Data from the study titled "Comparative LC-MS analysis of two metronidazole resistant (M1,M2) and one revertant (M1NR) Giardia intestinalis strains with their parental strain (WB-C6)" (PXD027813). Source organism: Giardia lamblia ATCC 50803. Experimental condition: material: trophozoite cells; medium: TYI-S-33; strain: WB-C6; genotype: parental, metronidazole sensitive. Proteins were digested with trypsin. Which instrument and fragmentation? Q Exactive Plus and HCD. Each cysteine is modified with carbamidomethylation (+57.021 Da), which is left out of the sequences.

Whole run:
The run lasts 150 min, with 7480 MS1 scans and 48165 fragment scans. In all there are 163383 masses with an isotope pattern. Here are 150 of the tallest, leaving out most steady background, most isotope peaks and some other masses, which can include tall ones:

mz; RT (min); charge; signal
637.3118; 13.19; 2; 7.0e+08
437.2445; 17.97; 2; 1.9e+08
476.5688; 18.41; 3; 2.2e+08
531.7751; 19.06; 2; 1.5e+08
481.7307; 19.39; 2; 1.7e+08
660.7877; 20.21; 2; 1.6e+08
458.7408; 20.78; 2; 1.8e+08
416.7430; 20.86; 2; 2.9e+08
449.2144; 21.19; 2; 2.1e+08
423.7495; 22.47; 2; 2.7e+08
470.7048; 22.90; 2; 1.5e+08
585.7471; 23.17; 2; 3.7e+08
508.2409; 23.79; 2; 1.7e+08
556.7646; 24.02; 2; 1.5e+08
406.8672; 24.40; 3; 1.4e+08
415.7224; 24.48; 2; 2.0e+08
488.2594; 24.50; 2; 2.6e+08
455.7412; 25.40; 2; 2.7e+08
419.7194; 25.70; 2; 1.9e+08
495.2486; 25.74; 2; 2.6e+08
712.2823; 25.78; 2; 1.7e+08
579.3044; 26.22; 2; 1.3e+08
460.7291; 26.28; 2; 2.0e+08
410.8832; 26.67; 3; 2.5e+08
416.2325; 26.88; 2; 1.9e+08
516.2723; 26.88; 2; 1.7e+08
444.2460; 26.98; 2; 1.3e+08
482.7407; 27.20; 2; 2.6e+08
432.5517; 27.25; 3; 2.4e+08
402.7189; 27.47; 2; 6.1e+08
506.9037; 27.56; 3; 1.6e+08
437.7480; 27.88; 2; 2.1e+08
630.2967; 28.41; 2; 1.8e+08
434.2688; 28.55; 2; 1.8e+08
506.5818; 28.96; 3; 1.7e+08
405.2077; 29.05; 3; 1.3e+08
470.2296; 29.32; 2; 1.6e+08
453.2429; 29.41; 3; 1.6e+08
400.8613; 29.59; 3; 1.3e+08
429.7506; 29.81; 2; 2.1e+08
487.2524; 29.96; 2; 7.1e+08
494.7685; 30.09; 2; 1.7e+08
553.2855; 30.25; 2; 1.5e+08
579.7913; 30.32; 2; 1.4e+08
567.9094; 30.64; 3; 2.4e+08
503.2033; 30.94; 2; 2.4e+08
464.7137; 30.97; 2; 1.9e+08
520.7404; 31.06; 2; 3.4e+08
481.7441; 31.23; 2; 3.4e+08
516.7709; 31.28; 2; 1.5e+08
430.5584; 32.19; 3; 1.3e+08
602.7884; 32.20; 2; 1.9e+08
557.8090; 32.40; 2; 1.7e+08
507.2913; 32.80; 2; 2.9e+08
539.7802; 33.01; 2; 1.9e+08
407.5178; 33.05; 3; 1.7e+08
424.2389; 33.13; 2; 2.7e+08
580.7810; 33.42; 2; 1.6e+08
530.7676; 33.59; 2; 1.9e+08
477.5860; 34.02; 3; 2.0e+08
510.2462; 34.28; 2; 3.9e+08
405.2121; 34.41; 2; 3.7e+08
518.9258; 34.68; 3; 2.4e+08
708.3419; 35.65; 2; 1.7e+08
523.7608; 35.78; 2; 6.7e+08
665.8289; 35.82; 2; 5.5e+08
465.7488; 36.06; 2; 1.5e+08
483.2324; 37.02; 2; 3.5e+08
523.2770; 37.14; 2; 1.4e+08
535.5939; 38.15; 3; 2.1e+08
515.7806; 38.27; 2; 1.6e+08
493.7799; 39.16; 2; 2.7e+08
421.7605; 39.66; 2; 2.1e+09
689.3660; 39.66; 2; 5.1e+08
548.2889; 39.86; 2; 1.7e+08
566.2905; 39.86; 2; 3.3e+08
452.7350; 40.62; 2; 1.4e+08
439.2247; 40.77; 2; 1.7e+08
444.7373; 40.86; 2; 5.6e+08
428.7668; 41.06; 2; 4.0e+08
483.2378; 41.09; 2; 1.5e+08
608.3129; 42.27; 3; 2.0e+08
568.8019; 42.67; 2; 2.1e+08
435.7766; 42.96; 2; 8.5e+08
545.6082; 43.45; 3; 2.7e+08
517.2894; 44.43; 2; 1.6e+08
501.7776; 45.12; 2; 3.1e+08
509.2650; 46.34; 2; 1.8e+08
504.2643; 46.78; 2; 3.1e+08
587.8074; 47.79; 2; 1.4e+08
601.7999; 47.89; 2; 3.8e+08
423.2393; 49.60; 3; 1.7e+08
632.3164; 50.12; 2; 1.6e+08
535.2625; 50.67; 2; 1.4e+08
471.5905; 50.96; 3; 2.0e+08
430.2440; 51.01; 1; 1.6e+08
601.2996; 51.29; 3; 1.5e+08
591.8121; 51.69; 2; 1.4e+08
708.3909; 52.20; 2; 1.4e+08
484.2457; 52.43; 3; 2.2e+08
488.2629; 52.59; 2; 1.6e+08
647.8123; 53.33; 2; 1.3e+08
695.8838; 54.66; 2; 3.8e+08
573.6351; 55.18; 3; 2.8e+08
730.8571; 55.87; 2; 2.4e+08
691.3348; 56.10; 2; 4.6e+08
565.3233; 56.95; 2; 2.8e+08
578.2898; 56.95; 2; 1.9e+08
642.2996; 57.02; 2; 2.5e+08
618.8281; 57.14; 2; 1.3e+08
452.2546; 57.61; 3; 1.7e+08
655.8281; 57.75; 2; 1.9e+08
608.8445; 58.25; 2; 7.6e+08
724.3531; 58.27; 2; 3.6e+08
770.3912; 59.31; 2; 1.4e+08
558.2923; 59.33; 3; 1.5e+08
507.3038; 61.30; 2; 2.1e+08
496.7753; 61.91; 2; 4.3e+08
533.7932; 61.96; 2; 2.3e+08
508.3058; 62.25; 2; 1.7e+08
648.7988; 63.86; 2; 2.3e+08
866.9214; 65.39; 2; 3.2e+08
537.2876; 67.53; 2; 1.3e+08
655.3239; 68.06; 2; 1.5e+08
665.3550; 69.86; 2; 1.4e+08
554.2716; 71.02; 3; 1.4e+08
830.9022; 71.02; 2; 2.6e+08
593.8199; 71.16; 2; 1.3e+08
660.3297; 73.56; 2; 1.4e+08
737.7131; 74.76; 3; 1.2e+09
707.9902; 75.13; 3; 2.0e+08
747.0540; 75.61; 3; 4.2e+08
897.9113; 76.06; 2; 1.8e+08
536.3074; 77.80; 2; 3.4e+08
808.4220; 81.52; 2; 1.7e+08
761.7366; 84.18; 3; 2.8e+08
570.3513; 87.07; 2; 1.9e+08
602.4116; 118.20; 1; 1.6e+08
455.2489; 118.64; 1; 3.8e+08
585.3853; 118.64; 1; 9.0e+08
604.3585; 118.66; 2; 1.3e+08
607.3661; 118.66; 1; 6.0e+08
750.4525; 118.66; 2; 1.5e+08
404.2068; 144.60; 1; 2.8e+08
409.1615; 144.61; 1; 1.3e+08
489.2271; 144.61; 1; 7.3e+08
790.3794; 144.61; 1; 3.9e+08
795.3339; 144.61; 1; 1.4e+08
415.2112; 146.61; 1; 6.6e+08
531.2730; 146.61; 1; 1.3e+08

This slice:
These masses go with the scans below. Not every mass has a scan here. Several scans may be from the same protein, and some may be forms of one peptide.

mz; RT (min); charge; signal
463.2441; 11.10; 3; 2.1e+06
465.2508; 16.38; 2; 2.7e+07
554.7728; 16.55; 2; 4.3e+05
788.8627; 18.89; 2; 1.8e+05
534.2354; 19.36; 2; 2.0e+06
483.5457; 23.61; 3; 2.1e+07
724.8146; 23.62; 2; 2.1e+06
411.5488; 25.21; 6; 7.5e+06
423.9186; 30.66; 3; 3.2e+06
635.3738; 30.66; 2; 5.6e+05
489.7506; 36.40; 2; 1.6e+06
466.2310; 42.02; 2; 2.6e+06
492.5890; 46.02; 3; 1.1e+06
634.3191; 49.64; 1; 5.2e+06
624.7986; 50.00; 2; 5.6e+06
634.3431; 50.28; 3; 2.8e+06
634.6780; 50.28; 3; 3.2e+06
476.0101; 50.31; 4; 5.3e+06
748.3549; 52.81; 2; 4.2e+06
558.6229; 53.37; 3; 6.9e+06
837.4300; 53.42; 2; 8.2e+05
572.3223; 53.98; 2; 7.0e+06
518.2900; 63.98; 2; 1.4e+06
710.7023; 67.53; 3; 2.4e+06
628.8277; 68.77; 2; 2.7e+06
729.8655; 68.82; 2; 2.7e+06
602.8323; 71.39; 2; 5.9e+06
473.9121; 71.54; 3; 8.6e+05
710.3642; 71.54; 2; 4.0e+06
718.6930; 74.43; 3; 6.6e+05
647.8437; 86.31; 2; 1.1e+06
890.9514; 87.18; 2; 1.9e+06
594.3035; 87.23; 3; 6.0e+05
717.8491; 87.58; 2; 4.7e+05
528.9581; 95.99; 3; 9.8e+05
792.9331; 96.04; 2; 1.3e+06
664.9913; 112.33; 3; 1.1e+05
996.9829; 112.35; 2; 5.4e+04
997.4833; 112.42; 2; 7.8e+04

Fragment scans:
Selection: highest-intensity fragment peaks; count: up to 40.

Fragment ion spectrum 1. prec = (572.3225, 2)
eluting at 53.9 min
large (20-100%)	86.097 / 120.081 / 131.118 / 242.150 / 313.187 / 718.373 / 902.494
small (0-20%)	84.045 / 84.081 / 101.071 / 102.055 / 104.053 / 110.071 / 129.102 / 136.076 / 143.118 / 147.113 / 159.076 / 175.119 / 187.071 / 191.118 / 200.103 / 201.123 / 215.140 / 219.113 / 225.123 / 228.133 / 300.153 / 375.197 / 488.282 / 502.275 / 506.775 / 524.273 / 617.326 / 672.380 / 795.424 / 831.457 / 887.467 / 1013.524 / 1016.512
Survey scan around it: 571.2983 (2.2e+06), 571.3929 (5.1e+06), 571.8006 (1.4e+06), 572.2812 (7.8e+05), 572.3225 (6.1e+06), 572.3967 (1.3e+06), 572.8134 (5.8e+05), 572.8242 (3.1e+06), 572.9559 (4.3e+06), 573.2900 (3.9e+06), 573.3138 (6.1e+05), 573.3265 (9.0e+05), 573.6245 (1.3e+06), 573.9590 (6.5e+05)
Candidates, best first:
- LQAITEIAER (99%)
Identified fragments: 84.045 imm(E-H2O) | 86.097 imm(L/I) | 101.071 imm(Q) | 102.055 imm(E) | 175.119 y1 | 200.103 internal-QA | 215.140 internal-IT | 225.123 b2-NH3 | 242.150 b2 | 313.187 b3 | 375.197 y3 | 488.282 y4 | 506.775 y9-H2O++ | 617.326 y5 | 718.373 y6 | 831.457 y7 | 902.494 y8 | 1013.524 y9-NH3

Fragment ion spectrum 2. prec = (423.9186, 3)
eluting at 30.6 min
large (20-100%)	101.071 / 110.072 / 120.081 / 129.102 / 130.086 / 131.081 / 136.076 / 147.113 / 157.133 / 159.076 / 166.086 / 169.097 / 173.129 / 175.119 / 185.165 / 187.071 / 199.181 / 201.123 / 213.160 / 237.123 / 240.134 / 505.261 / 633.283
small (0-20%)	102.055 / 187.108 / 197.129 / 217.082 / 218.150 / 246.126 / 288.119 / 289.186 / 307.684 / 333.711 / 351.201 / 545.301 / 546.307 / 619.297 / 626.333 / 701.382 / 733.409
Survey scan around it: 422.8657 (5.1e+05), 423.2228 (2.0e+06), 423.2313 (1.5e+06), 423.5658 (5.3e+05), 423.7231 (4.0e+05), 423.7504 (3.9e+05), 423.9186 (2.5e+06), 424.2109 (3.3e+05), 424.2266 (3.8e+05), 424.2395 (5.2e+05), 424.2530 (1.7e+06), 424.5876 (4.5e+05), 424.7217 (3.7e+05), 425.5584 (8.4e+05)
Candidates, best first:
- VIKVEPVSEAAK (99%)
Identified fragments: 102.055 imm(E) | 129.102 y1-H2O | 130.086 y1-NH3 | 147.113 y1 | 185.165 a2 | 201.123 y2-NH3 | 213.160 b2 | 218.150 y2 | 288.119 internal-SEA | 289.186 y3 | 333.711 b6++ | 505.261 y5 | 701.382 y7

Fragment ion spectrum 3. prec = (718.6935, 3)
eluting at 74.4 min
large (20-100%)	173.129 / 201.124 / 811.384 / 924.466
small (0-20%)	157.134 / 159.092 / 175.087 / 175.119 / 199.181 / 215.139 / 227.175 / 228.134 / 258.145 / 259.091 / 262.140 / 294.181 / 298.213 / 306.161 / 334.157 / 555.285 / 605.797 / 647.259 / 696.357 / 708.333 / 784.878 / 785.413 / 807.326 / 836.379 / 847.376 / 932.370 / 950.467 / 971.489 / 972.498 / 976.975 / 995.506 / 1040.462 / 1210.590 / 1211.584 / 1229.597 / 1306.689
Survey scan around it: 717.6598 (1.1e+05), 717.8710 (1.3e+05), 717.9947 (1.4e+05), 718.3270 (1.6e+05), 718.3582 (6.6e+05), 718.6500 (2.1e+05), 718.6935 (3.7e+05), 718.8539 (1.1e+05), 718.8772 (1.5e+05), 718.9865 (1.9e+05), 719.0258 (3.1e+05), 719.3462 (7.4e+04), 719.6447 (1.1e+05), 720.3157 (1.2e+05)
Candidates, best first:
- SIGMGYHTPITAIN[Deamidated]GTYIDK isolated at M+1 (75%)
Identified fragments: 173.129 a2 | 201.124 b2 | 215.139 internal-IT | 258.145 b3 | 262.140 y2 | 696.357 y6 | 811.384 y7 | 847.376 b8 | 924.466 y8 | 976.975 y18++ | 995.506 y9 | 1211.584 b12-H2O | 1229.597 b12 | 1306.689 y12

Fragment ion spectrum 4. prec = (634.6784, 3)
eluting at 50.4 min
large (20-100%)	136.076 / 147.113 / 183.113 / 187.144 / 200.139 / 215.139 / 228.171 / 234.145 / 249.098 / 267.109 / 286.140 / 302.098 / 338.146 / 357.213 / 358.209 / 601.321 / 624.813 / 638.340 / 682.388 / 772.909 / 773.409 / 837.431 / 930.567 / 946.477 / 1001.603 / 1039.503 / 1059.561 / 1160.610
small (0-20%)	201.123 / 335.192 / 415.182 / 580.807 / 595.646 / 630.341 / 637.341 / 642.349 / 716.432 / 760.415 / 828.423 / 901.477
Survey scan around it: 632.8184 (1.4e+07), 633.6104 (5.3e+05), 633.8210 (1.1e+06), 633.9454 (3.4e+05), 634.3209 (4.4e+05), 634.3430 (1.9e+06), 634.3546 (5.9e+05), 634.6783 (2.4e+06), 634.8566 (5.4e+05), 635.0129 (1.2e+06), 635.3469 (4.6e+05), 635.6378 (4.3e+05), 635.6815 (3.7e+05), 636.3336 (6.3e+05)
Candidates, best first:
- VKEGDIVTIGECRPLSK isolated at M+1 (99%)
Identified fragments: 147.113 y1 | 228.171 b2 | 234.145 y2 | 286.140 internal-GDI | 302.098 internal-EGD | 357.213 b3 | 415.182 internal-EGDI | 580.807 y10++ | 601.321 y16+++ | 630.341 y11++ | 642.349 b6 | 760.415 y6 | 772.909 y14++ | 773.409 y14++ M+1 | 828.423 y15-H2O++ | 837.431 y15++ | 901.477 y16++ | 946.477 y8 | 1059.561 y9 | 1160.610 y10

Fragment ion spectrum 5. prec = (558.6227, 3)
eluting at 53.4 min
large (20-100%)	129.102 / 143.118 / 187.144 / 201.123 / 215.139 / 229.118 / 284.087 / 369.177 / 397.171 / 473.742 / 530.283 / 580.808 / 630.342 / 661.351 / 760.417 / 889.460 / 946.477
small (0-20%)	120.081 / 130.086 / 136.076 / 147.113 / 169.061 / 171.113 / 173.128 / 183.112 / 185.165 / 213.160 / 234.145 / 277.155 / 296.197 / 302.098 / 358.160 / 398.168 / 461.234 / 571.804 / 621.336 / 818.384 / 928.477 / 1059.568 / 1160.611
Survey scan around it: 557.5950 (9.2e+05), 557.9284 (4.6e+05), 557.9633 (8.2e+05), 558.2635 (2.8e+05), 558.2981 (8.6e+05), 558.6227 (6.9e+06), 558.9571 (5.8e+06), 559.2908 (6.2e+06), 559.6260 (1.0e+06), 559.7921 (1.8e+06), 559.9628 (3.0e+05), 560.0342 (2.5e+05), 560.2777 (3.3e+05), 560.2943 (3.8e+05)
Candidates, best first:
- EGDIVTIGECRPLSK (99%)
Identified fragments: 129.102 y1-H2O | 130.086 y1-NH3 | 143.118 internal-IG-CO | 147.113 y1 | 169.061 b2-H2O | 171.113 internal-IG | 173.128 internal-VT-CO | 183.112 internal-VT-H2O | 185.165 internal-IV-CO | 187.144 internal-TI-CO | 201.123 internal-VT | 213.160 internal-IV | 215.139 internal-TI | 229.118 internal-DI | 234.145 y2 | 284.087 b3-H2O | 302.098 b3 | 397.171 b4-H2O | 473.742 y8++ | 530.283 y9++ | 571.804 y10-H2O++ | 580.808 y10++ | 621.336 y11-H2O++ | 630.342 y11++ | 760.417 y6 | 889.460 y7 | 946.477 y8 | 1059.568 y9 | 1160.611 y10

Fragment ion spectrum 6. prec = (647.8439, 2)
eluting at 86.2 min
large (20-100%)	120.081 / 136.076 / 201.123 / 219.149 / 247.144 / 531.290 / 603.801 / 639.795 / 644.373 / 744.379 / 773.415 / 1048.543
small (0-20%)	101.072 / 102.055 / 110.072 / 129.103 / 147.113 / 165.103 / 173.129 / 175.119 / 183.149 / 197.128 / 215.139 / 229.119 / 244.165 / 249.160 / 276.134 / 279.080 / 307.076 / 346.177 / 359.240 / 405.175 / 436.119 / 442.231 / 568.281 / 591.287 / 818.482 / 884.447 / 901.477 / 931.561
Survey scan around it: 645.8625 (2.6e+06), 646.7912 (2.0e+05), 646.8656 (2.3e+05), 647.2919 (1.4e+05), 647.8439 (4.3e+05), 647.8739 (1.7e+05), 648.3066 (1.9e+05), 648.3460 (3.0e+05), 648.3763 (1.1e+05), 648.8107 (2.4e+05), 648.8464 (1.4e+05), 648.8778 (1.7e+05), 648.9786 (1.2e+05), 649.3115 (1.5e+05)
Candidates, best first:
- AEGFFVKNGTPK (90%)
Identified fragments: 102.055 imm(E) | 120.081 imm(F) | 129.103 y1-H2O | 147.113 y1 | 244.165 y2 | 405.175 b4 | 603.801 y11-NH3++ | 644.373 y6

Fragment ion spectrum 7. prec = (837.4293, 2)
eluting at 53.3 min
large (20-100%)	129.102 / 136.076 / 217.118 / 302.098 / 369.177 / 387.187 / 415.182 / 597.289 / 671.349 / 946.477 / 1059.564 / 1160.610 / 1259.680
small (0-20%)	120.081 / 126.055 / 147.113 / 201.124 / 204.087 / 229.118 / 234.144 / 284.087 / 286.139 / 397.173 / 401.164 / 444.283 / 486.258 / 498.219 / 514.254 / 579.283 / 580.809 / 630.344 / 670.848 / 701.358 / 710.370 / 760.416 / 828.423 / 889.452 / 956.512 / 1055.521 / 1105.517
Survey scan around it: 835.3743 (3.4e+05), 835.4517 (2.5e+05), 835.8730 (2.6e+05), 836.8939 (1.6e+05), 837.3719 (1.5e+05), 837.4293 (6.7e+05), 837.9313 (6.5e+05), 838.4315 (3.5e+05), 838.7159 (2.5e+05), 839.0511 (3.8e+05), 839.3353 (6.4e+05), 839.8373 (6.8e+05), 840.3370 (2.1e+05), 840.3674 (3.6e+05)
Same neutral mass as scan 5, in a different charge state and at about the same time. Recurring here: that scan's y2, y6, y7, y8, y9, y10, y10++ and y11++.
Candidates, best first:
- EGDIVTIGECRPLSK (99%)
Identified fragments: 129.102 y1-H2O | 147.113 y1 | 201.124 internal-VT | 217.118 y2-NH3 | 229.118 internal-DI | 234.144 y2 | 284.087 b3-H2O | 286.139 internal-GDI | 302.098 b3 | 387.187 a4 | 397.173 b4-H2O | 415.182 b4 | 444.283 y4 | 486.258 a5 | 514.254 b5 | 580.809 y10++ | 597.289 b6-H2O | 630.344 y11++ | 710.370 b7-H2O | 760.416 y6 | 828.423 precursor-H2O++ | 889.452 y7 | 946.477 y8 | 1059.564 y9 | 1160.610 y10 | 1259.680 y11

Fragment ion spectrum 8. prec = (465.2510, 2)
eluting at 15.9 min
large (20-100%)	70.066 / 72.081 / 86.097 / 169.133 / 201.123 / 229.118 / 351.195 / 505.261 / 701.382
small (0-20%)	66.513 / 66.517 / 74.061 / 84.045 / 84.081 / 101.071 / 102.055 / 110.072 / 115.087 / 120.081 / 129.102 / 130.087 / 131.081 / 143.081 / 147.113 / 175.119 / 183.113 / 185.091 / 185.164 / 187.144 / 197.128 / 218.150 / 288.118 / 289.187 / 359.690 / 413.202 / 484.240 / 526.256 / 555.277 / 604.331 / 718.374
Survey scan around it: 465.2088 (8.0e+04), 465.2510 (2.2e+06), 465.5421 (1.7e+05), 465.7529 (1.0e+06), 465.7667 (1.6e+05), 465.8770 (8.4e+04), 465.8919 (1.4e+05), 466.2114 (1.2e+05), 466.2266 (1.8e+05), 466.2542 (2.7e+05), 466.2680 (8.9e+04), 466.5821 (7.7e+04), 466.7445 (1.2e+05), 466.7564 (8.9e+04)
Against scan 2, the neutral mass is about 340.25 Da lighter. The peaks in common include scan 2's y1, y2, y3, y5 and y7.
Candidates, best first:
- VEPVSEAAK (99%)
Identified fragments: 70.066 imm(P) | 72.081 imm(V) | 84.045 imm(E-H2O) | 84.081 imm(K-NH3) | 102.055 imm(E) | 115.087 internal-AA-CO | 129.102 y1-H2O | 130.087 y1-NH3 | 143.081 internal-AA | 147.113 y1 | 169.133 internal-PV-CO | 197.128 internal-PV | 201.123 a2 | 218.150 y2 | 229.118 b2 | 288.118 internal-SEA | 289.187 y3 | 351.195 y7++ | 413.202 internal-EPVS | 484.240 internal-PVSEA | 505.261 y5 | 555.277 internal-PVSEAA | 604.331 y6 | 701.382 y7

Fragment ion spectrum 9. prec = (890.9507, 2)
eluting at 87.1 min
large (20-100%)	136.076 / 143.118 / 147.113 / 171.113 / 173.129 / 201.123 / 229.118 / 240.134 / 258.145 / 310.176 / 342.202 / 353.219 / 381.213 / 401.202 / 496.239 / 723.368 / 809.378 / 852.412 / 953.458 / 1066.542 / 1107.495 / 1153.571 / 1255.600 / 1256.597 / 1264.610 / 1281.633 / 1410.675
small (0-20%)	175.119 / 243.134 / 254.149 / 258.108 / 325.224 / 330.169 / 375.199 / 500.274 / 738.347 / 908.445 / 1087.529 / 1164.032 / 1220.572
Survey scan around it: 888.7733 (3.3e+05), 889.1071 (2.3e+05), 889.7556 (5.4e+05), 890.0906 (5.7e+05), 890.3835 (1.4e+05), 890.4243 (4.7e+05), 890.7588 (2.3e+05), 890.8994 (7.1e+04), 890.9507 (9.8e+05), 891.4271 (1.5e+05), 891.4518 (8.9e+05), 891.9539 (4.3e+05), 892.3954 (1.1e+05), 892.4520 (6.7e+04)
Candidates, best first:
- VASLEQSLTENLDAYK (99%)
Identified fragments: 136.076 imm(Y) | 143.118 a2 | 147.113 y1 | 171.113 b2 | 173.129 internal-SL-CO | 201.123 internal-SL | 229.118 internal-LD | 240.134 b3-H2O | 243.134 internal-LE | 258.108 internal-EQ | 258.145 b3 | 310.176 y2 | 353.219 b4-H2O | 381.213 y3 | 401.202 internal-ASLE | 496.239 y4 | 500.274 b5 | 723.368 y6 | 852.412 y7 | 953.458 y8 | 1066.542 y9 | 1153.571 y10 | 1264.610 y11-NH3 | 1281.633 y11 | 1410.675 y12

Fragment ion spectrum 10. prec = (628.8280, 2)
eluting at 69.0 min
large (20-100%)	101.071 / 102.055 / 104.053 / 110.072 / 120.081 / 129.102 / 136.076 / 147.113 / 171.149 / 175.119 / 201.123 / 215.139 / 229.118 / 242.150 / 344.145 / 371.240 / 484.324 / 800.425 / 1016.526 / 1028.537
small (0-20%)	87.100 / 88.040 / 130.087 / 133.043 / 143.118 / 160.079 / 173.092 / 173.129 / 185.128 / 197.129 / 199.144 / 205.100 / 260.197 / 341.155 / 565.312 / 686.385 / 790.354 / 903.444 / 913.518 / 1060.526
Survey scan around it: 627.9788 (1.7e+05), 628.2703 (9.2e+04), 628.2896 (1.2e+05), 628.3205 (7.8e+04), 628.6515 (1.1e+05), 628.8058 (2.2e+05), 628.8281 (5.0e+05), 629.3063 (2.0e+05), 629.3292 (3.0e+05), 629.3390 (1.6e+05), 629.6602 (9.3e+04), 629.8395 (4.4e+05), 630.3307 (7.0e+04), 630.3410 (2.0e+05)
Candidates, best first:
- DLDINSDIPVR (99%)
Identified fragments: 88.040 a1 | 175.119 y1 | 201.123 a2 | 229.118 b2 | 344.145 b3 | 371.240 y3 | 484.324 y4 | 686.385 y6 | 800.425 y7 | 913.518 y8 | 1028.537 y9

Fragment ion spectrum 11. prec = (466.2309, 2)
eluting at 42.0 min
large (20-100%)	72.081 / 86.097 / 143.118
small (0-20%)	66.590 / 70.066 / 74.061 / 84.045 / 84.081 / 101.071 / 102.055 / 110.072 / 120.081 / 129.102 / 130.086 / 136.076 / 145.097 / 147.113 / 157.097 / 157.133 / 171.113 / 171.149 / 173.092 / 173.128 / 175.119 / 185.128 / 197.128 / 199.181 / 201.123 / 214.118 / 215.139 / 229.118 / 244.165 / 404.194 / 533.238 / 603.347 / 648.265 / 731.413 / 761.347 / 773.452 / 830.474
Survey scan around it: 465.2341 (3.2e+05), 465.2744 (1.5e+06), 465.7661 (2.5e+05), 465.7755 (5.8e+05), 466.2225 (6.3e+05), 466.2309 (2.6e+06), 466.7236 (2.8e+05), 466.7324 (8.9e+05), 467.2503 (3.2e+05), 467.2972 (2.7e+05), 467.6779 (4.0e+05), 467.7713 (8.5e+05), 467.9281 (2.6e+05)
Candidates, best first:
- GLLDECPK (99%)
Identified fragments: 70.066 imm(P) | 84.045 imm(E-H2O) | 84.081 imm(K-NH3) | 86.097 imm(L/I) | 102.055 imm(E) | 129.102 y1-H2O | 130.086 y1-NH3 | 143.118 a2 | 147.113 y1 | 171.113 b2 | 201.123 internal-LD-CO | 229.118 internal-LD | 244.165 y2 | 404.194 y3 | 533.238 y4 | 648.265 y5 | 761.347 y6
Further peaks fit a co-eluting peptide: VGGIETVVR/2 at m/z 465.27, with 157.097 b2 | 175.119 y1 | 214.118 b3 | 603.347 y5 | 773.452 y7 | 830.474 y8

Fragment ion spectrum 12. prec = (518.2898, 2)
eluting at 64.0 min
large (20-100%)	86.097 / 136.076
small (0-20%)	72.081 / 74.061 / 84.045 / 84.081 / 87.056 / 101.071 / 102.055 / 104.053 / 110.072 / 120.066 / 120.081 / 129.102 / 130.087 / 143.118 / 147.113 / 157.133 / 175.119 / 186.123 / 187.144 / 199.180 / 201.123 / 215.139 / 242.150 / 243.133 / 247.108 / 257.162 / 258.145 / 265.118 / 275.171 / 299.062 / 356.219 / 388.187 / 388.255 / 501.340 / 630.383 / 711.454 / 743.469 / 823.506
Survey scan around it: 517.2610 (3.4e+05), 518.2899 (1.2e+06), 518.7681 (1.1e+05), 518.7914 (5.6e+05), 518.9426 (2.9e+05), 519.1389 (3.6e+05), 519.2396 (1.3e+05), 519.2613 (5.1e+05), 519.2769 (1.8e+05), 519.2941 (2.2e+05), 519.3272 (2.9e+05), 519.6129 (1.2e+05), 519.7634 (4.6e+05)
Candidates, best first:
- EYLEILQK (99%)
Identified fragments: 84.045 imm(E-H2O) | 84.081 imm(K-NH3) | 86.097 imm(L/I) | 101.071 imm(Q) | 102.055 a1 | 129.102 y1-H2O | 130.087 y1-NH3 | 136.076 imm(Y) | 147.113 y1 | 215.139 internal-LE-CO | 242.150 internal-LQ | 243.133 internal-LE | 257.162 y2-H2O | 258.145 y2-NH3 | 265.118 a2 | 275.171 y2 | 356.219 internal-LEI | 388.187 b3-H2O | 388.255 y3 | 501.340 y4 | 630.383 y5 | 743.469 y6

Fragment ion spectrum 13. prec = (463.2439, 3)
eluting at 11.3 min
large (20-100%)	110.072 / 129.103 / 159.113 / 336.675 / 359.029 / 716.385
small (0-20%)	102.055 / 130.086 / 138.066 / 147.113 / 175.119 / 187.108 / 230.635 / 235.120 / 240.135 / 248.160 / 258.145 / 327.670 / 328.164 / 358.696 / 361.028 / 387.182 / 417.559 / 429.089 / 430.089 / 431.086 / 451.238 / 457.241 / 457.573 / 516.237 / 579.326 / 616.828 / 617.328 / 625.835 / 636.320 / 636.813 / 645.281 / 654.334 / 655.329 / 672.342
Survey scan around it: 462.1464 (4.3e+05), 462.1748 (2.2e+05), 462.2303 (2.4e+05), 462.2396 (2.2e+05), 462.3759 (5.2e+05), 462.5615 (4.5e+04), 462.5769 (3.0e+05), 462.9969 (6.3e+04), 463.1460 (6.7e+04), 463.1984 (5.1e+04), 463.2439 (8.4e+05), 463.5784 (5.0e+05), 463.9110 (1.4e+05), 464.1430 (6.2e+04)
Candidates, best first:
- HPLRPDPDRER (99%)
Identified fragments: 102.055 imm(E) | 110.072 imm(H) | 175.119 y1 | 230.635 y3++ | 235.120 b2 | 327.670 y5-H2O++ | 328.164 y5-NH3++ | 336.675 y5++ | 358.696 b6++ | 417.559 y10+++ | 457.241 precursor-H2O+++ | 457.573 precursor-NH3+++ | 579.326 internal-PLRPD | 616.828 y10-H2O++ | 617.328 y10-H2O++ M+1 | 625.835 y10++ | 654.334 y5-H2O | 672.342 y5 | 716.385 b6

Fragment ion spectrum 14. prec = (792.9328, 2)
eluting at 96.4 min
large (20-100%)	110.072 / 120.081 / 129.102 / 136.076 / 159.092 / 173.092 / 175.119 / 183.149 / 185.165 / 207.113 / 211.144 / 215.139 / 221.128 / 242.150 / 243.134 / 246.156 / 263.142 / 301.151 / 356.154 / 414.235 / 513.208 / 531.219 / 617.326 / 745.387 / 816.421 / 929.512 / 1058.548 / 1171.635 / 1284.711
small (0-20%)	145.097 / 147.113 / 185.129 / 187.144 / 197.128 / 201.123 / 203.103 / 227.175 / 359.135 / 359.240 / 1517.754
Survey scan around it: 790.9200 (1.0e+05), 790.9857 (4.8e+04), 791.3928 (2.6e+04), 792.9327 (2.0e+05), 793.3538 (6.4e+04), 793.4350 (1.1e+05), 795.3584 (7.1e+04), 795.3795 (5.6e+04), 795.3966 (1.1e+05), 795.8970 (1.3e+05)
Candidates, best first:
- TAQLLELAQEELAR (99%)
Identified fragments: 145.097 a2 | 173.092 b2 | 175.119 y1 | 185.129 internal-LA | 215.139 internal-LE-CO | 227.175 internal-LL | 242.150 internal-QL | 243.134 internal-LE | 246.156 y2 | 301.151 b3 | 359.240 y3 | 414.235 b4 | 617.326 y5 | 745.387 y6 | 816.421 y7 | 929.512 y8 | 1058.548 y9 | 1171.635 y10 | 1284.711 y11

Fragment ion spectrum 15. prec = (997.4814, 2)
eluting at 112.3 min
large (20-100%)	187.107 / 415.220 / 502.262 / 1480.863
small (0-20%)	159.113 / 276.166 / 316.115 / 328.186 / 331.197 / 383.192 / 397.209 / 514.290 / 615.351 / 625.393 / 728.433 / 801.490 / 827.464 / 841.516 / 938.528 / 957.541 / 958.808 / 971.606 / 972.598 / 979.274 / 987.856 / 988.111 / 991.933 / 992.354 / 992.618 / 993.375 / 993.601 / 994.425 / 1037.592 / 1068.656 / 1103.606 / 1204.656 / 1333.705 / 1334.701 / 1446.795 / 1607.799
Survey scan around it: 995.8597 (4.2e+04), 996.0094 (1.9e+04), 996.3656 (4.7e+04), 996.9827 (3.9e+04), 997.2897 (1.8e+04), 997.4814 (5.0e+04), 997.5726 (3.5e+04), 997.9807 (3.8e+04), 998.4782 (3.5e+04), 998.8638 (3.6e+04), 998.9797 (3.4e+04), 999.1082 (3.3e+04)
Candidates, best first:
- DAEACLETFDLLIPETR isolated at M+1 (99%)
Identified fragments: 276.166 y2 | 316.115 b3 | 502.262 y4 | 615.351 y5 | 728.433 y6 | 841.516 y7 | 938.528 y8-H2O | 1103.606 y9 | 1204.656 y10 | 1333.705 y11 | 1334.701 y11 M+1 | 1446.795 y12

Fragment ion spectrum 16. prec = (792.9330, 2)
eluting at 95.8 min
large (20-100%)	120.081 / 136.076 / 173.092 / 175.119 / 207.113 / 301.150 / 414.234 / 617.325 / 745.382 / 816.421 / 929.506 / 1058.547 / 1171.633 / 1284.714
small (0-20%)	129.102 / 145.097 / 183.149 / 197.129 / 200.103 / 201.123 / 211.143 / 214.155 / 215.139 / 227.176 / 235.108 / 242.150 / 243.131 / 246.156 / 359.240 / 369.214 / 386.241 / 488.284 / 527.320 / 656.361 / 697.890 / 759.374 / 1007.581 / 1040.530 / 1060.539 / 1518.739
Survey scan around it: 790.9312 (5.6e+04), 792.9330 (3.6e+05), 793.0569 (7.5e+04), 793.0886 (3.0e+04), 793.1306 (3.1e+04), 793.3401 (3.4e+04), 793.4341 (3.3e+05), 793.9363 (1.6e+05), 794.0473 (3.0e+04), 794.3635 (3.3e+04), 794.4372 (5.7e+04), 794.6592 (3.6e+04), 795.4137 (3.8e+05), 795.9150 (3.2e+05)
The same precursor as scan 14. Shared peaks include scan 14's y3, y5, y6, y7, y8, y9, y10 and y11.
Candidates, best first:
- TAQLLELAQEELAR (99%)
Identified fragments: 145.097 a2 | 173.092 b2 | 175.119 y1 | 200.103 internal-AQ | 214.155 internal-QL-CO | 227.176 internal-LL | 242.150 internal-QL | 246.156 y2 | 301.150 b3 | 359.240 y3 | 386.241 a4 | 414.234 b4 | 488.284 y4 | 527.320 b5 | 617.325 y5 | 656.361 b6 | 697.890 y12-H2O++ | 745.382 y6 | 816.421 y7 | 929.506 y8 | 1040.530 y9-H2O | 1058.547 y9 | 1171.633 y10 | 1284.714 y11

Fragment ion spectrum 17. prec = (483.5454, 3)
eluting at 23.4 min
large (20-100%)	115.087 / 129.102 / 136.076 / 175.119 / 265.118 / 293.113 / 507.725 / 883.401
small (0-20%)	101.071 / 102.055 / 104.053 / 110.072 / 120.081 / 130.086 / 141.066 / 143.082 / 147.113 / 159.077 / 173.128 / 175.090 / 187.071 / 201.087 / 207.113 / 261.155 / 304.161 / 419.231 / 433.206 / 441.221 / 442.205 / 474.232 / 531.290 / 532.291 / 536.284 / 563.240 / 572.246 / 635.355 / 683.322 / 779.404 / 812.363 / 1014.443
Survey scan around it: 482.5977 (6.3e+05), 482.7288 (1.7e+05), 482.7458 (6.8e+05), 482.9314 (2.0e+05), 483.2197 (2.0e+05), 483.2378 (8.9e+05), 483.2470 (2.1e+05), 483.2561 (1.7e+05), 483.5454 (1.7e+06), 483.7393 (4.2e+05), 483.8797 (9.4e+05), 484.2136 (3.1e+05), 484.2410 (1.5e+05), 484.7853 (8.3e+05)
Candidates, best first:
- AAYEMAENQHER (99%)
Identified fragments: 101.071 imm(Q) | 102.055 imm(E) | 104.053 imm(M) | 110.072 imm(H) | 115.087 a2 | 136.076 imm(Y) | 143.082 b2 | 175.119 y1 | 201.087 internal-AE | 265.118 internal-YE-CO | 293.113 internal-YE | 304.161 y2 | 441.221 y3 | 442.205 y7++ | 507.725 y8++ | 563.240 y9-H2O++ | 572.246 y9++ | 683.322 y5 | 812.363 y6 | 883.401 y7 | 1014.443 y8

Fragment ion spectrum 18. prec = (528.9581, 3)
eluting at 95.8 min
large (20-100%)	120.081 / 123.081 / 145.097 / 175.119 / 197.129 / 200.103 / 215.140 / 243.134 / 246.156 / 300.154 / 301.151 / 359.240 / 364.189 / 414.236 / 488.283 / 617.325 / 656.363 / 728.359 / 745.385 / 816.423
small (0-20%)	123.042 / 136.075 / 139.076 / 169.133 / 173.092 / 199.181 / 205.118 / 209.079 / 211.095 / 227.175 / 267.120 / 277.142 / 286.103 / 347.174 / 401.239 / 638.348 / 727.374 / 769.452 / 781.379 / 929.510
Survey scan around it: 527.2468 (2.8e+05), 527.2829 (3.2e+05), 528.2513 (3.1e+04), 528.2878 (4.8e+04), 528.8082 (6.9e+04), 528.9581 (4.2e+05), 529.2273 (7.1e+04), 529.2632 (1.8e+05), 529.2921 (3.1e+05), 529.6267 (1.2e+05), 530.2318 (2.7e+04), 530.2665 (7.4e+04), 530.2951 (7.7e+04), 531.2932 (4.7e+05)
Same neutral mass as scan 16, in a different charge state and at about the same time. The peaks in common include that scan's y1, y2, y3, y4, y5, y6, y7 and y8.
Candidates, best first:
- TAQLLELAQEELAR (99%)
Identified fragments: 145.097 a2 | 173.092 b2 | 175.119 y1 | 199.181 internal-LL-CO | 200.103 internal-AQ | 215.140 internal-LE-CO | 227.175 internal-LL | 243.134 internal-LE | 246.156 y2 | 301.151 b3 | 359.240 y3 | 364.189 y6-H2O++ | 414.236 b4 | 488.283 y4 | 617.325 y5 | 638.348 b6-H2O | 656.363 b6 | 727.374 y6-H2O | 728.359 y6-NH3 | 745.385 y6 | 769.452 b7 | 816.423 y7 | 929.510 y8

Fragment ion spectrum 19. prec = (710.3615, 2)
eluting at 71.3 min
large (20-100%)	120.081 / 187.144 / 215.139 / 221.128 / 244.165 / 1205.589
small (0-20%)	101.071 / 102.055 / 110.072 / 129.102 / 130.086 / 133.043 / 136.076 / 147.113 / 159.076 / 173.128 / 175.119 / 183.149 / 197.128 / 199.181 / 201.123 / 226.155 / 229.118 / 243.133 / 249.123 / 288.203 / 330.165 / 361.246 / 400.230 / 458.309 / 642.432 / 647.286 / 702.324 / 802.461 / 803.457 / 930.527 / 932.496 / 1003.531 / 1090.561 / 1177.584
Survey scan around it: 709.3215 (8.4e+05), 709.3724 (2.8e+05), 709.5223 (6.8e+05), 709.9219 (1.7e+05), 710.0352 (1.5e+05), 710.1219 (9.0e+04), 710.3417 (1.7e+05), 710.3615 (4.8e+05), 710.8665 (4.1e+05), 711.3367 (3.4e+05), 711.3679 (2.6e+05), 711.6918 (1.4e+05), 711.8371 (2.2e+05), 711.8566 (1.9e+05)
Candidates, best first:
- TLDSAEAEIETLK (99%)
Identified fragments: 102.055 imm(E) | 129.102 y1-H2O | 130.086 y1-NH3 | 147.113 y1 | 159.076 internal-SA | 187.144 a2 | 197.128 b2-H2O | 201.123 internal-LD-CO | 215.139 b2 | 229.118 internal-LD | 243.133 internal-EI | 330.165 b3 | 361.246 y3 | 803.457 y7 | 932.496 y8 | 1003.531 y9 | 1090.561 y10 | 1205.589 y11

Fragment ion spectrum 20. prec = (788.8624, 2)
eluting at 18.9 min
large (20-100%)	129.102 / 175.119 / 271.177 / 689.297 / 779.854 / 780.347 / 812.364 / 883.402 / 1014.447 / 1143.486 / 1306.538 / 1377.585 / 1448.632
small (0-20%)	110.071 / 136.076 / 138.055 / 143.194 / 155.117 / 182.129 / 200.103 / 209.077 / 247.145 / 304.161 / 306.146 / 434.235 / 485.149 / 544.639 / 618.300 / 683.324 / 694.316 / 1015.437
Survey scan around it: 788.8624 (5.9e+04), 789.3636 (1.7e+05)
Relative to scan 17, the neutral mass is about 128.10 Da heavier. Shared peaks include scan 17's y1, y2, y5, y6, y7 and y8. Moved by the same mass: that scan's b2 to 271.177 (b3 here).
Candidates, best first:
- KAAYEMAENQHER (99%)
Identified fragments: 110.071 imm(H) | 136.076 imm(Y) | 175.119 y1 | 182.129 b2-H2O | 271.177 b3 | 304.161 y2 | 306.146 internal-AAY | 434.235 b4 | 683.324 y5 | 689.297 y11++ | 694.316 b6 | 779.854 precursor-H2O++ | 780.347 precursor-NH3++ | 812.364 y6 | 883.402 y7 | 1014.447 y8 | 1143.486 y9 | 1306.538 y10 | 1377.585 y11 | 1448.632 y12

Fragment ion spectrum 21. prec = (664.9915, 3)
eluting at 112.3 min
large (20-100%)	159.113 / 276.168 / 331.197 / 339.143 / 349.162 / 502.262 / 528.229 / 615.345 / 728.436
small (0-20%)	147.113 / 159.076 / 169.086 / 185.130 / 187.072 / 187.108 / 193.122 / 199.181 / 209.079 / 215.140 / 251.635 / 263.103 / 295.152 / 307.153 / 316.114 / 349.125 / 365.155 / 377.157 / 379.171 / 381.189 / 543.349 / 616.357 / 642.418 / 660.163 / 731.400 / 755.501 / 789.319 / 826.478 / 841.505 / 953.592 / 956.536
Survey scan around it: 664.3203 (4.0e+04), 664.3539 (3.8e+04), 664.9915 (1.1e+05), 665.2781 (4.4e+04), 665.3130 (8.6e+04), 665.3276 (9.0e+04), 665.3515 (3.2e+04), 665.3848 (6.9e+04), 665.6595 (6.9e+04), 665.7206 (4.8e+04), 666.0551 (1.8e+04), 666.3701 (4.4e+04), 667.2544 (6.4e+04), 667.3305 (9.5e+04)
Candidates, best first:
- DAEACLETFDLLIPETR (99%)
Identified fragments: 159.076 a2 | 187.072 b2 | 251.635 y4++ | 276.168 y2 | 316.114 b3 | 502.262 y4 | 615.345 y5 | 728.436 y6 | 789.319 b7 | 841.505 y7 | 956.536 y8

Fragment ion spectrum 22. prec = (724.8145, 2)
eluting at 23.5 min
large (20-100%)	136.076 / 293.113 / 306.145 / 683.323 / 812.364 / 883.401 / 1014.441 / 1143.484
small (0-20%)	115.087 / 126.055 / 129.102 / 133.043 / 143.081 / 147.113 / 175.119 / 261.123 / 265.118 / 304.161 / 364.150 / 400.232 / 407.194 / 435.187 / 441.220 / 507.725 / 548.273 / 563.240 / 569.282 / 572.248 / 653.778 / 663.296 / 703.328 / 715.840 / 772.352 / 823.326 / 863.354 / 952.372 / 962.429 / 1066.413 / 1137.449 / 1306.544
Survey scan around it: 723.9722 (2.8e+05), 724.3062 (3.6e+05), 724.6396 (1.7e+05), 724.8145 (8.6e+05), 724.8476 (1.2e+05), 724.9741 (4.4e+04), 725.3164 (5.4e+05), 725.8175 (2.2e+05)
Same neutral mass as scan 17, at another charge and at about the same time. Shared peaks include scan 17's y2, y3, y5, y6, y7, y8, y8++ and y9++.
Candidates, best first:
- AAYEMAENQHER (99%)
Identified fragments: 115.087 a2 | 136.076 imm(Y) | 143.081 b2 | 175.119 y1 | 265.118 internal-YE-CO | 293.113 internal-YE | 304.161 y2 | 306.145 b3 | 364.150 internal-AYE | 407.194 a4 | 435.187 b4 | 441.220 y3 | 507.725 y8++ | 563.240 y9-H2O++ | 569.282 y4 | 572.248 y9++ | 653.778 y10++ | 683.323 y5 | 812.364 y6 | 883.401 y7 | 1014.441 y8 | 1143.484 y9 | 1306.544 y10

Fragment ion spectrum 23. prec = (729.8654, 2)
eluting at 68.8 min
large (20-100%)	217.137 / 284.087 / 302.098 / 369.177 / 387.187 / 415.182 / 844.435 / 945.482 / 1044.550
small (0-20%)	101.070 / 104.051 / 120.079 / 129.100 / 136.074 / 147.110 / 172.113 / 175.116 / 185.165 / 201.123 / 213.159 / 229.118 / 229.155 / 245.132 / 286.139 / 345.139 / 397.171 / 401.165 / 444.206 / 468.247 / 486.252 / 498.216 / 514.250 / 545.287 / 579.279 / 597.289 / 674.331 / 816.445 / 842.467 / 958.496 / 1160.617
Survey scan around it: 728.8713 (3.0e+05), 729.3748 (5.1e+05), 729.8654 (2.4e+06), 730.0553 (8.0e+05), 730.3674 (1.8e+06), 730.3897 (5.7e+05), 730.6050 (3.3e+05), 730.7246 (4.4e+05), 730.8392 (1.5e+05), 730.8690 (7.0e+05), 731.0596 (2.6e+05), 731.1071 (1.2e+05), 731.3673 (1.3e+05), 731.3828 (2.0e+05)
Against scan 7, this peptide measures about 215.13 Da lighter. Recurring here: that scan's b3, b4 and b5. Shifted by that mass: scan 7's y4 to 229.155 (y2 here), y6 to 545.287 (y4 here), y7 to 674.331 (y5 here), y9 to 844.435 (y7 here), y10 to 945.482 (y8 here).
Candidates, best first:
- EGDIVTIGECRPL (99%)
Identified fragments: 185.165 internal-IV-CO | 201.123 internal-VT | 213.159 internal-IV | 229.118 internal-DI | 229.155 y2 | 284.087 b3-H2O | 286.139 internal-GDI | 302.098 b3 | 387.187 a4 | 397.171 b4-H2O | 415.182 b4 | 486.252 a5 | 514.250 b5 | 545.287 y4 | 597.289 b6-H2O | 674.331 y5 | 844.435 y7 | 945.482 y8 | 1044.550 y9

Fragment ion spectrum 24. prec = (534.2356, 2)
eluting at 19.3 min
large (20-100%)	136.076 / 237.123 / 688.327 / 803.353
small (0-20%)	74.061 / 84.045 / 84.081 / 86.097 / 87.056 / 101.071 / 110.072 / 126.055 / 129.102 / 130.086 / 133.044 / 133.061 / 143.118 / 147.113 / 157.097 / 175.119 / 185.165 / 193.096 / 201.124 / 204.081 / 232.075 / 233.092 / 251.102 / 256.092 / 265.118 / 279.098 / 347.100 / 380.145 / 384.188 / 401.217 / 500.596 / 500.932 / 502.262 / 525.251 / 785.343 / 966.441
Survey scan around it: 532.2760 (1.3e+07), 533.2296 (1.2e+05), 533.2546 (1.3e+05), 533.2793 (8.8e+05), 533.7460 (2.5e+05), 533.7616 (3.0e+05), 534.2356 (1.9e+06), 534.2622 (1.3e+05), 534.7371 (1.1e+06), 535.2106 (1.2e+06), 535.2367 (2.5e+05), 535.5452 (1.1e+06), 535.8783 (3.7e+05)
Candidates, best first:
- TYDGETPER (99%)
Identified fragments: 74.061 a1 | 84.045 imm(E-H2O) | 136.076 imm(Y) | 175.119 y1 | 237.123 a2 | 251.102 internal-YD-CO | 265.118 b2 | 279.098 internal-YD | 380.145 b3 | 384.188 y3-NH3 | 401.217 y3 | 502.262 y4 | 688.327 y6 | 785.343 y7-H2O | 803.353 y7

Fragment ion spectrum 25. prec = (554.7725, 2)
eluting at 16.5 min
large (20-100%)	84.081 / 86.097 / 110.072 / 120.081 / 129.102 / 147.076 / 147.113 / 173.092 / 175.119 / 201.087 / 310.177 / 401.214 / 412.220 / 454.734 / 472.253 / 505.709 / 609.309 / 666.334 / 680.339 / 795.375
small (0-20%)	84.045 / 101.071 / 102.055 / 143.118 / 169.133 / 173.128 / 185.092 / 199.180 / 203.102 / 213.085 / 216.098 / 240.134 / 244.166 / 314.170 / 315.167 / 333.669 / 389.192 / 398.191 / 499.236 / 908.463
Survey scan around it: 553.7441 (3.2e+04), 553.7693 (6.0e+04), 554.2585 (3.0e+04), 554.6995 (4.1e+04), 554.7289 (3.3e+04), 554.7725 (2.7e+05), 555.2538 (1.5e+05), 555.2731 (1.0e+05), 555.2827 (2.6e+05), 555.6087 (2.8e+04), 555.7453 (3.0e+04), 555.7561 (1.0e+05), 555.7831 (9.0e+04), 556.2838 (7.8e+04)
Candidates, best first:
- AELEGHAPER (99%)
Identified fragments: 84.045 imm(E-H2O) | 86.097 imm(L/I) | 102.055 imm(E) | 110.072 imm(H) | 173.092 a2 | 175.119 y1 | 201.087 b2 | 314.170 b3 | 333.669 y6++ | 398.191 y7++ | 401.214 y3 | 454.734 y8++ | 472.253 y4 | 609.309 y5 | 666.334 y6 | 795.375 y7 | 908.463 y8

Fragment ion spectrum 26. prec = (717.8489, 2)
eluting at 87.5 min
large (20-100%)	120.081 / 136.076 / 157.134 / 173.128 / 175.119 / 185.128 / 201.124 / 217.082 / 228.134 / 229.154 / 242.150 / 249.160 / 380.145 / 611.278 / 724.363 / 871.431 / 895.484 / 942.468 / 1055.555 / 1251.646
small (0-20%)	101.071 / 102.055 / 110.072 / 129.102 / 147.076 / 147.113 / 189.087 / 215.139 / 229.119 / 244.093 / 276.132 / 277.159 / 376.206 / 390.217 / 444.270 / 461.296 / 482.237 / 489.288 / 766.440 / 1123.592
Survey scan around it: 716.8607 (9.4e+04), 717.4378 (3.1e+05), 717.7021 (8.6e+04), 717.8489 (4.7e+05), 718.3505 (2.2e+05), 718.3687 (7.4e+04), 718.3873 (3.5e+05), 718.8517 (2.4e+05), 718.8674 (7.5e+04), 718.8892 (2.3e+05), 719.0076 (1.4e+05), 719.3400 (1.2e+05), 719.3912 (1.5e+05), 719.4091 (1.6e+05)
Candidates, best first:
- SEYLAFLESGYR (99%)
Identified fragments: 102.055 imm(E) | 120.081 imm(F) | 136.076 imm(Y) | 157.134 internal-LA-CO | 175.119 y1 | 185.128 internal-LA | 189.087 a2 | 217.082 b2 | 380.145 b3 | 482.237 y4 | 611.278 y5 | 724.363 y6 | 871.431 y7 | 942.468 y8 | 1055.555 y9

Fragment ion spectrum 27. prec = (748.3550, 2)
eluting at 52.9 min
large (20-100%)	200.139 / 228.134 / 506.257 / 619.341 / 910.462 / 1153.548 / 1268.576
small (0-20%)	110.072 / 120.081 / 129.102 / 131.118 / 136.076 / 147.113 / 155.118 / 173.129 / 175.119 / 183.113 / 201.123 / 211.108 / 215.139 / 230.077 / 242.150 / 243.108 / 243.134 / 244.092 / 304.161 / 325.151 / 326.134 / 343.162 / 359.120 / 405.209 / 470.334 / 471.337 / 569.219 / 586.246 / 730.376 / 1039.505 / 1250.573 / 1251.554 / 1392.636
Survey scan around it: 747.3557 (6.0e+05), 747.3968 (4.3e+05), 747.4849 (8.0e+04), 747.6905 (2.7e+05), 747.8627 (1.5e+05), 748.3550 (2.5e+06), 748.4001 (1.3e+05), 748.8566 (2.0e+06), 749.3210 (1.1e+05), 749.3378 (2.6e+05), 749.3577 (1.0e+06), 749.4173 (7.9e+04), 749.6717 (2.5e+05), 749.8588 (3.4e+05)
Candidates, best first:
- NLDNEYQLTTER (99%)
Identified fragments: 136.076 imm(Y) | 175.119 y1 | 200.139 a2 | 211.108 b2-NH3 | 215.139 internal-LT | 228.134 b2 | 230.077 internal-DN | 242.150 internal-QL | 244.092 internal-NE | 304.161 y2 | 325.151 b3-H2O | 326.134 b3-NH3 | 343.162 b3 | 359.120 internal-DNE | 405.209 y3 | 506.257 y4 | 569.219 b5-NH3 | 586.246 b5 | 619.341 y5 | 730.376 y6-NH3 | 910.462 y7 | 1039.505 y8 | 1153.548 y9 | 1250.573 y10-H2O | 1251.554 y10-NH3 | 1268.576 y10

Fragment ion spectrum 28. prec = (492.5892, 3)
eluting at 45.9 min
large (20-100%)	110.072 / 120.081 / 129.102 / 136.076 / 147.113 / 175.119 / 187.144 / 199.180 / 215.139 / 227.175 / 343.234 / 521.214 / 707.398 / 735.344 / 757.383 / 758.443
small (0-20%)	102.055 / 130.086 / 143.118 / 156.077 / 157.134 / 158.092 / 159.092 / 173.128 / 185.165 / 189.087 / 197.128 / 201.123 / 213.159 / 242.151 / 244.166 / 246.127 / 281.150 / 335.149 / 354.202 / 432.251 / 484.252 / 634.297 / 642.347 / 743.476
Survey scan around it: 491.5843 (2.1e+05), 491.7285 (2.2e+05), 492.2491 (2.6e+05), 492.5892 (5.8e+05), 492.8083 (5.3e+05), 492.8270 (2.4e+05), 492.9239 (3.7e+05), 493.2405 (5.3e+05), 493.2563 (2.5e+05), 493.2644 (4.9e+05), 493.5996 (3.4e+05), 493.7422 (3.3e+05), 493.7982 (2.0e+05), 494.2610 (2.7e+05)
Candidates, best first:
- VKEGDIVTIGECR (90%)
Identified fragments: 102.055 imm(E) | 158.092 y1-NH3 | 175.119 y1 | 335.149 y2 | 521.214 y4 | 634.297 y5 | 642.347 b6 | 735.344 y6

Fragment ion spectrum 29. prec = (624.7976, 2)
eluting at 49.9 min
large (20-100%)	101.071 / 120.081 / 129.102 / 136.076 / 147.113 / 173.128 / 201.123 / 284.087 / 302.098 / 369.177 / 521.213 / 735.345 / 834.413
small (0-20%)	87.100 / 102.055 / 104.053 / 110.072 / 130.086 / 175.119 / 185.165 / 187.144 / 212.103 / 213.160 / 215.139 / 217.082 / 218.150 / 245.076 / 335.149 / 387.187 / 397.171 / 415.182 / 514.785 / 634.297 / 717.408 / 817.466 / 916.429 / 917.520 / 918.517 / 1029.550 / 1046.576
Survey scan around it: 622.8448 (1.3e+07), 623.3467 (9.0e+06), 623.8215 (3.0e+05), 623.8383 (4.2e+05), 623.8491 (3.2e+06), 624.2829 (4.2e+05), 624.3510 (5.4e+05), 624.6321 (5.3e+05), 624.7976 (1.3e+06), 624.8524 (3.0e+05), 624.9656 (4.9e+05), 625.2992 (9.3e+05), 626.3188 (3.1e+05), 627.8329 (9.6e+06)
Relative to scan 23, the neutral mass is about 210.14 Da lighter. The peaks in common include scan 23's b3 and b4. Moved by the same mass: that scan's y4 to 335.149 (y2 here), y7 to 634.297 (y5 here), y8 to 735.345 (y6 here), y9 to 834.413 (y7 here).
Candidates, best first:
- EGDIVTIGECR (99%)
Identified fragments: 102.055 a1 | 175.119 y1 | 284.087 b3-H2O | 302.098 b3 | 335.149 y2 | 387.187 a4 | 397.171 b4-H2O | 415.182 b4 | 521.213 y4 | 634.297 y5 | 735.345 y6 | 834.413 y7

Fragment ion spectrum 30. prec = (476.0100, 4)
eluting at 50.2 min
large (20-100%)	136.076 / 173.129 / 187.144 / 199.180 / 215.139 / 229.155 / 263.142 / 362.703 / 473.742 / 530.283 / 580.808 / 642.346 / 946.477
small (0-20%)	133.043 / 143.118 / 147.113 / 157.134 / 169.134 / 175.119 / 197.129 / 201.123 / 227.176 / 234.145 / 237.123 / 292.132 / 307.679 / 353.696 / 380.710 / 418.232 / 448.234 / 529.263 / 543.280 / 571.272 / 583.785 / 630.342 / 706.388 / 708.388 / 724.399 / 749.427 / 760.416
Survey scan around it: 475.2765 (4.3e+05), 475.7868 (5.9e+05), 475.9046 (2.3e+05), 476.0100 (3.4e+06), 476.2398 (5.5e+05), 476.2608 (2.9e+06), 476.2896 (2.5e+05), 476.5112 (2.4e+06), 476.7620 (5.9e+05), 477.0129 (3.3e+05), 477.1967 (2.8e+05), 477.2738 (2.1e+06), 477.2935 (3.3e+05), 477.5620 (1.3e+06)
Against scan 5, the neutral mass is about 227.16 Da heavier. Recurring here: scan 5's y1, y2, y6, y8, y8++, y9++, y10++ and y11++. Moved by the same mass: that scan's b3 to 529.263 (b5 here).
Candidates, best first:
- VKEGDIVTIGECRPLSK (99%)
Identified fragments: 133.043 imm(C(cam)) | 147.113 y1 | 173.129 internal-VT-CO | 187.144 internal-TI-CO | 197.129 internal-TI-H2O | 201.123 internal-VT | 215.139 internal-TI | 234.145 y2 | 380.710 y6++ | 473.742 y8++ | 529.263 b5 | 530.283 y9++ | 580.808 y10++ | 630.342 y11++ | 642.346 b6 | 760.416 y6 | 946.477 y8

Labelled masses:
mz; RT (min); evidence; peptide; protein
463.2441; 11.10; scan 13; HPLRPDPDRER; SSU ribosomal protein S17P (V6TF82)
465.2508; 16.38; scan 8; VEPVSEAAK; SSU ribosomal protein S17P (V6TF82)
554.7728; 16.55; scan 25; AELEGHAPER; Glycosyl transferase family protein (A8BDL4)
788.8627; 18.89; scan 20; KAAYEMAENQHER; SSU ribosomal protein S17P (V6TF82)
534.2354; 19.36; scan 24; TYDGETPER; Glycosyl transferase family protein (A8BDL4)
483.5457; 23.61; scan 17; AAYEMAENQHER; SSU ribosomal protein S17P (V6TF82)
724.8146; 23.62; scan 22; AAYEMAENQHER; SSU ribosomal protein S17P (V6TF82)
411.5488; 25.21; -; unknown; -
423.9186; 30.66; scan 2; VIKVEPVSEAAK; SSU ribosomal protein S17P (V6TF82)
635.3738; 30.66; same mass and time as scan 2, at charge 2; VIKVEPVSEAAK; SSU ribosomal protein S17P (V6TF82)
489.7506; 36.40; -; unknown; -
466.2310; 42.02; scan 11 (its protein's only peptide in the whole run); GLLDECPK; Eukaryotic initiation factor 4E (A8B3V2) (rests on one peptide)
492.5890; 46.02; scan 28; VKEGDIVTIGECR; SSU ribosomal protein S17P (V6TF82)
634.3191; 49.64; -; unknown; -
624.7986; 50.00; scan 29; EGDIVTIGECR; SSU ribosomal protein S17P (V6TF82)
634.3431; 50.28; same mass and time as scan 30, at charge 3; VKEGDIVTIGECRPLSK; SSU ribosomal protein S17P (V6TF82)
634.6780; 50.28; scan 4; VKEGDIVTIGECRPLSK isolated at M+1; SSU ribosomal protein S17P (V6TF82)
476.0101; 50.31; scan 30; VKEGDIVTIGECRPLSK; SSU ribosomal protein S17P (V6TF82)
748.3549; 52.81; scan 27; NLDNEYQLTTER; Uncharacterized protein (A8B7S6)
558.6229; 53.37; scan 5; EGDIVTIGECRPLSK; SSU ribosomal protein S17P (V6TF82)
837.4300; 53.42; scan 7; EGDIVTIGECRPLSK; SSU ribosomal protein S17P (V6TF82)
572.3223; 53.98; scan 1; LQAITEIAER; Uncharacterized protein (A8B7S6)
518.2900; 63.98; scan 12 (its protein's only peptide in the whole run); EYLEILQK; Uncharacterized protein (D3KHV5) (rests on one peptide)
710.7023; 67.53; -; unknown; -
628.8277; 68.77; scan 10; DLDINSDIPVR; Glycosyl transferase family protein (A8BDL4)
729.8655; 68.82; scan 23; EGDIVTIGECRPL; SSU ribosomal protein S17P (V6TF82)
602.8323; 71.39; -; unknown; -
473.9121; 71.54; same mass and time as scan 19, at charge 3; TLDSAEAEIETLK; Uncharacterized protein (A8B7S6)
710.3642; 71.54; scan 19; TLDSAEAEIETLK; Uncharacterized protein (A8B7S6)
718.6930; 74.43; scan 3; SIGMGYHTPITAIN[Deamidated]GTYIDK isolated at M+1 (uncertain); SSU ribosomal protein S17P (V6TF82), if the peptide is right
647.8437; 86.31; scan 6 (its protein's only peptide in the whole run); AEGFFVKNGTPK; Variant-specific surface protein (V6TP05) (rests on one peptide)
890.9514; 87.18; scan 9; VASLEQSLTENLDAYK; Uncharacterized protein (A8B7S6)
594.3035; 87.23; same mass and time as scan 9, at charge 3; VASLEQSLTENLDAYK; Uncharacterized protein (A8B7S6)
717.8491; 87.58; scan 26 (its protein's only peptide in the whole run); SEYLAFLESGYR; Radial spoke head protein 9 homolog (A8B5H4) (rests on one peptide)
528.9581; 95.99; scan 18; TAQLLELAQEELAR; Uncharacterized protein (A8B7S6)
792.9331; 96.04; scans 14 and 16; TAQLLELAQEELAR; Uncharacterized protein (A8B7S6)
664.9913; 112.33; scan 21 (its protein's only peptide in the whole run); DAEACLETFDLLIPETR; Uncharacterized protein (A8BQV1) (rests on one peptide)
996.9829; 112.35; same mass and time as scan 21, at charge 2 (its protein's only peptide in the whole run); DAEACLETFDLLIPETR; Uncharacterized protein (A8BQV1) (rests on one peptide)
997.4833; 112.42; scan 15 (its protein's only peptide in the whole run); DAEACLETFDLLIPETR isolated at M+1; Uncharacterized protein (A8BQV1) (rests on one peptide)

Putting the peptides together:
- Scans 1, 9, 14, 16, 18, 19 and 27: 5 peptides of Uncharacterized protein (GL50803_0014895, A8B7S6). These scans cover residues 310-347, 365-378 and 386-398 of its 648 residues.
- Scans 2, 4, 5, 7, 8, 13, 17, 20, 22, 23, 28, 29 and 30: 10 peptides of SSU ribosomal protein S17P (DHA2_14827, V6TF82). These scans cover residues 53-63, 74-86, 193-209 and 215-226 of its 232 residues. Scan 3 may belong here too.
- Scans 10, 24 and 25: 3 peptides of Glycosyl transferase family protein (GL50803_0011595, A8BDL4). These scans cover residues 227-237, 334-342 and 439-448 of its 468 residues.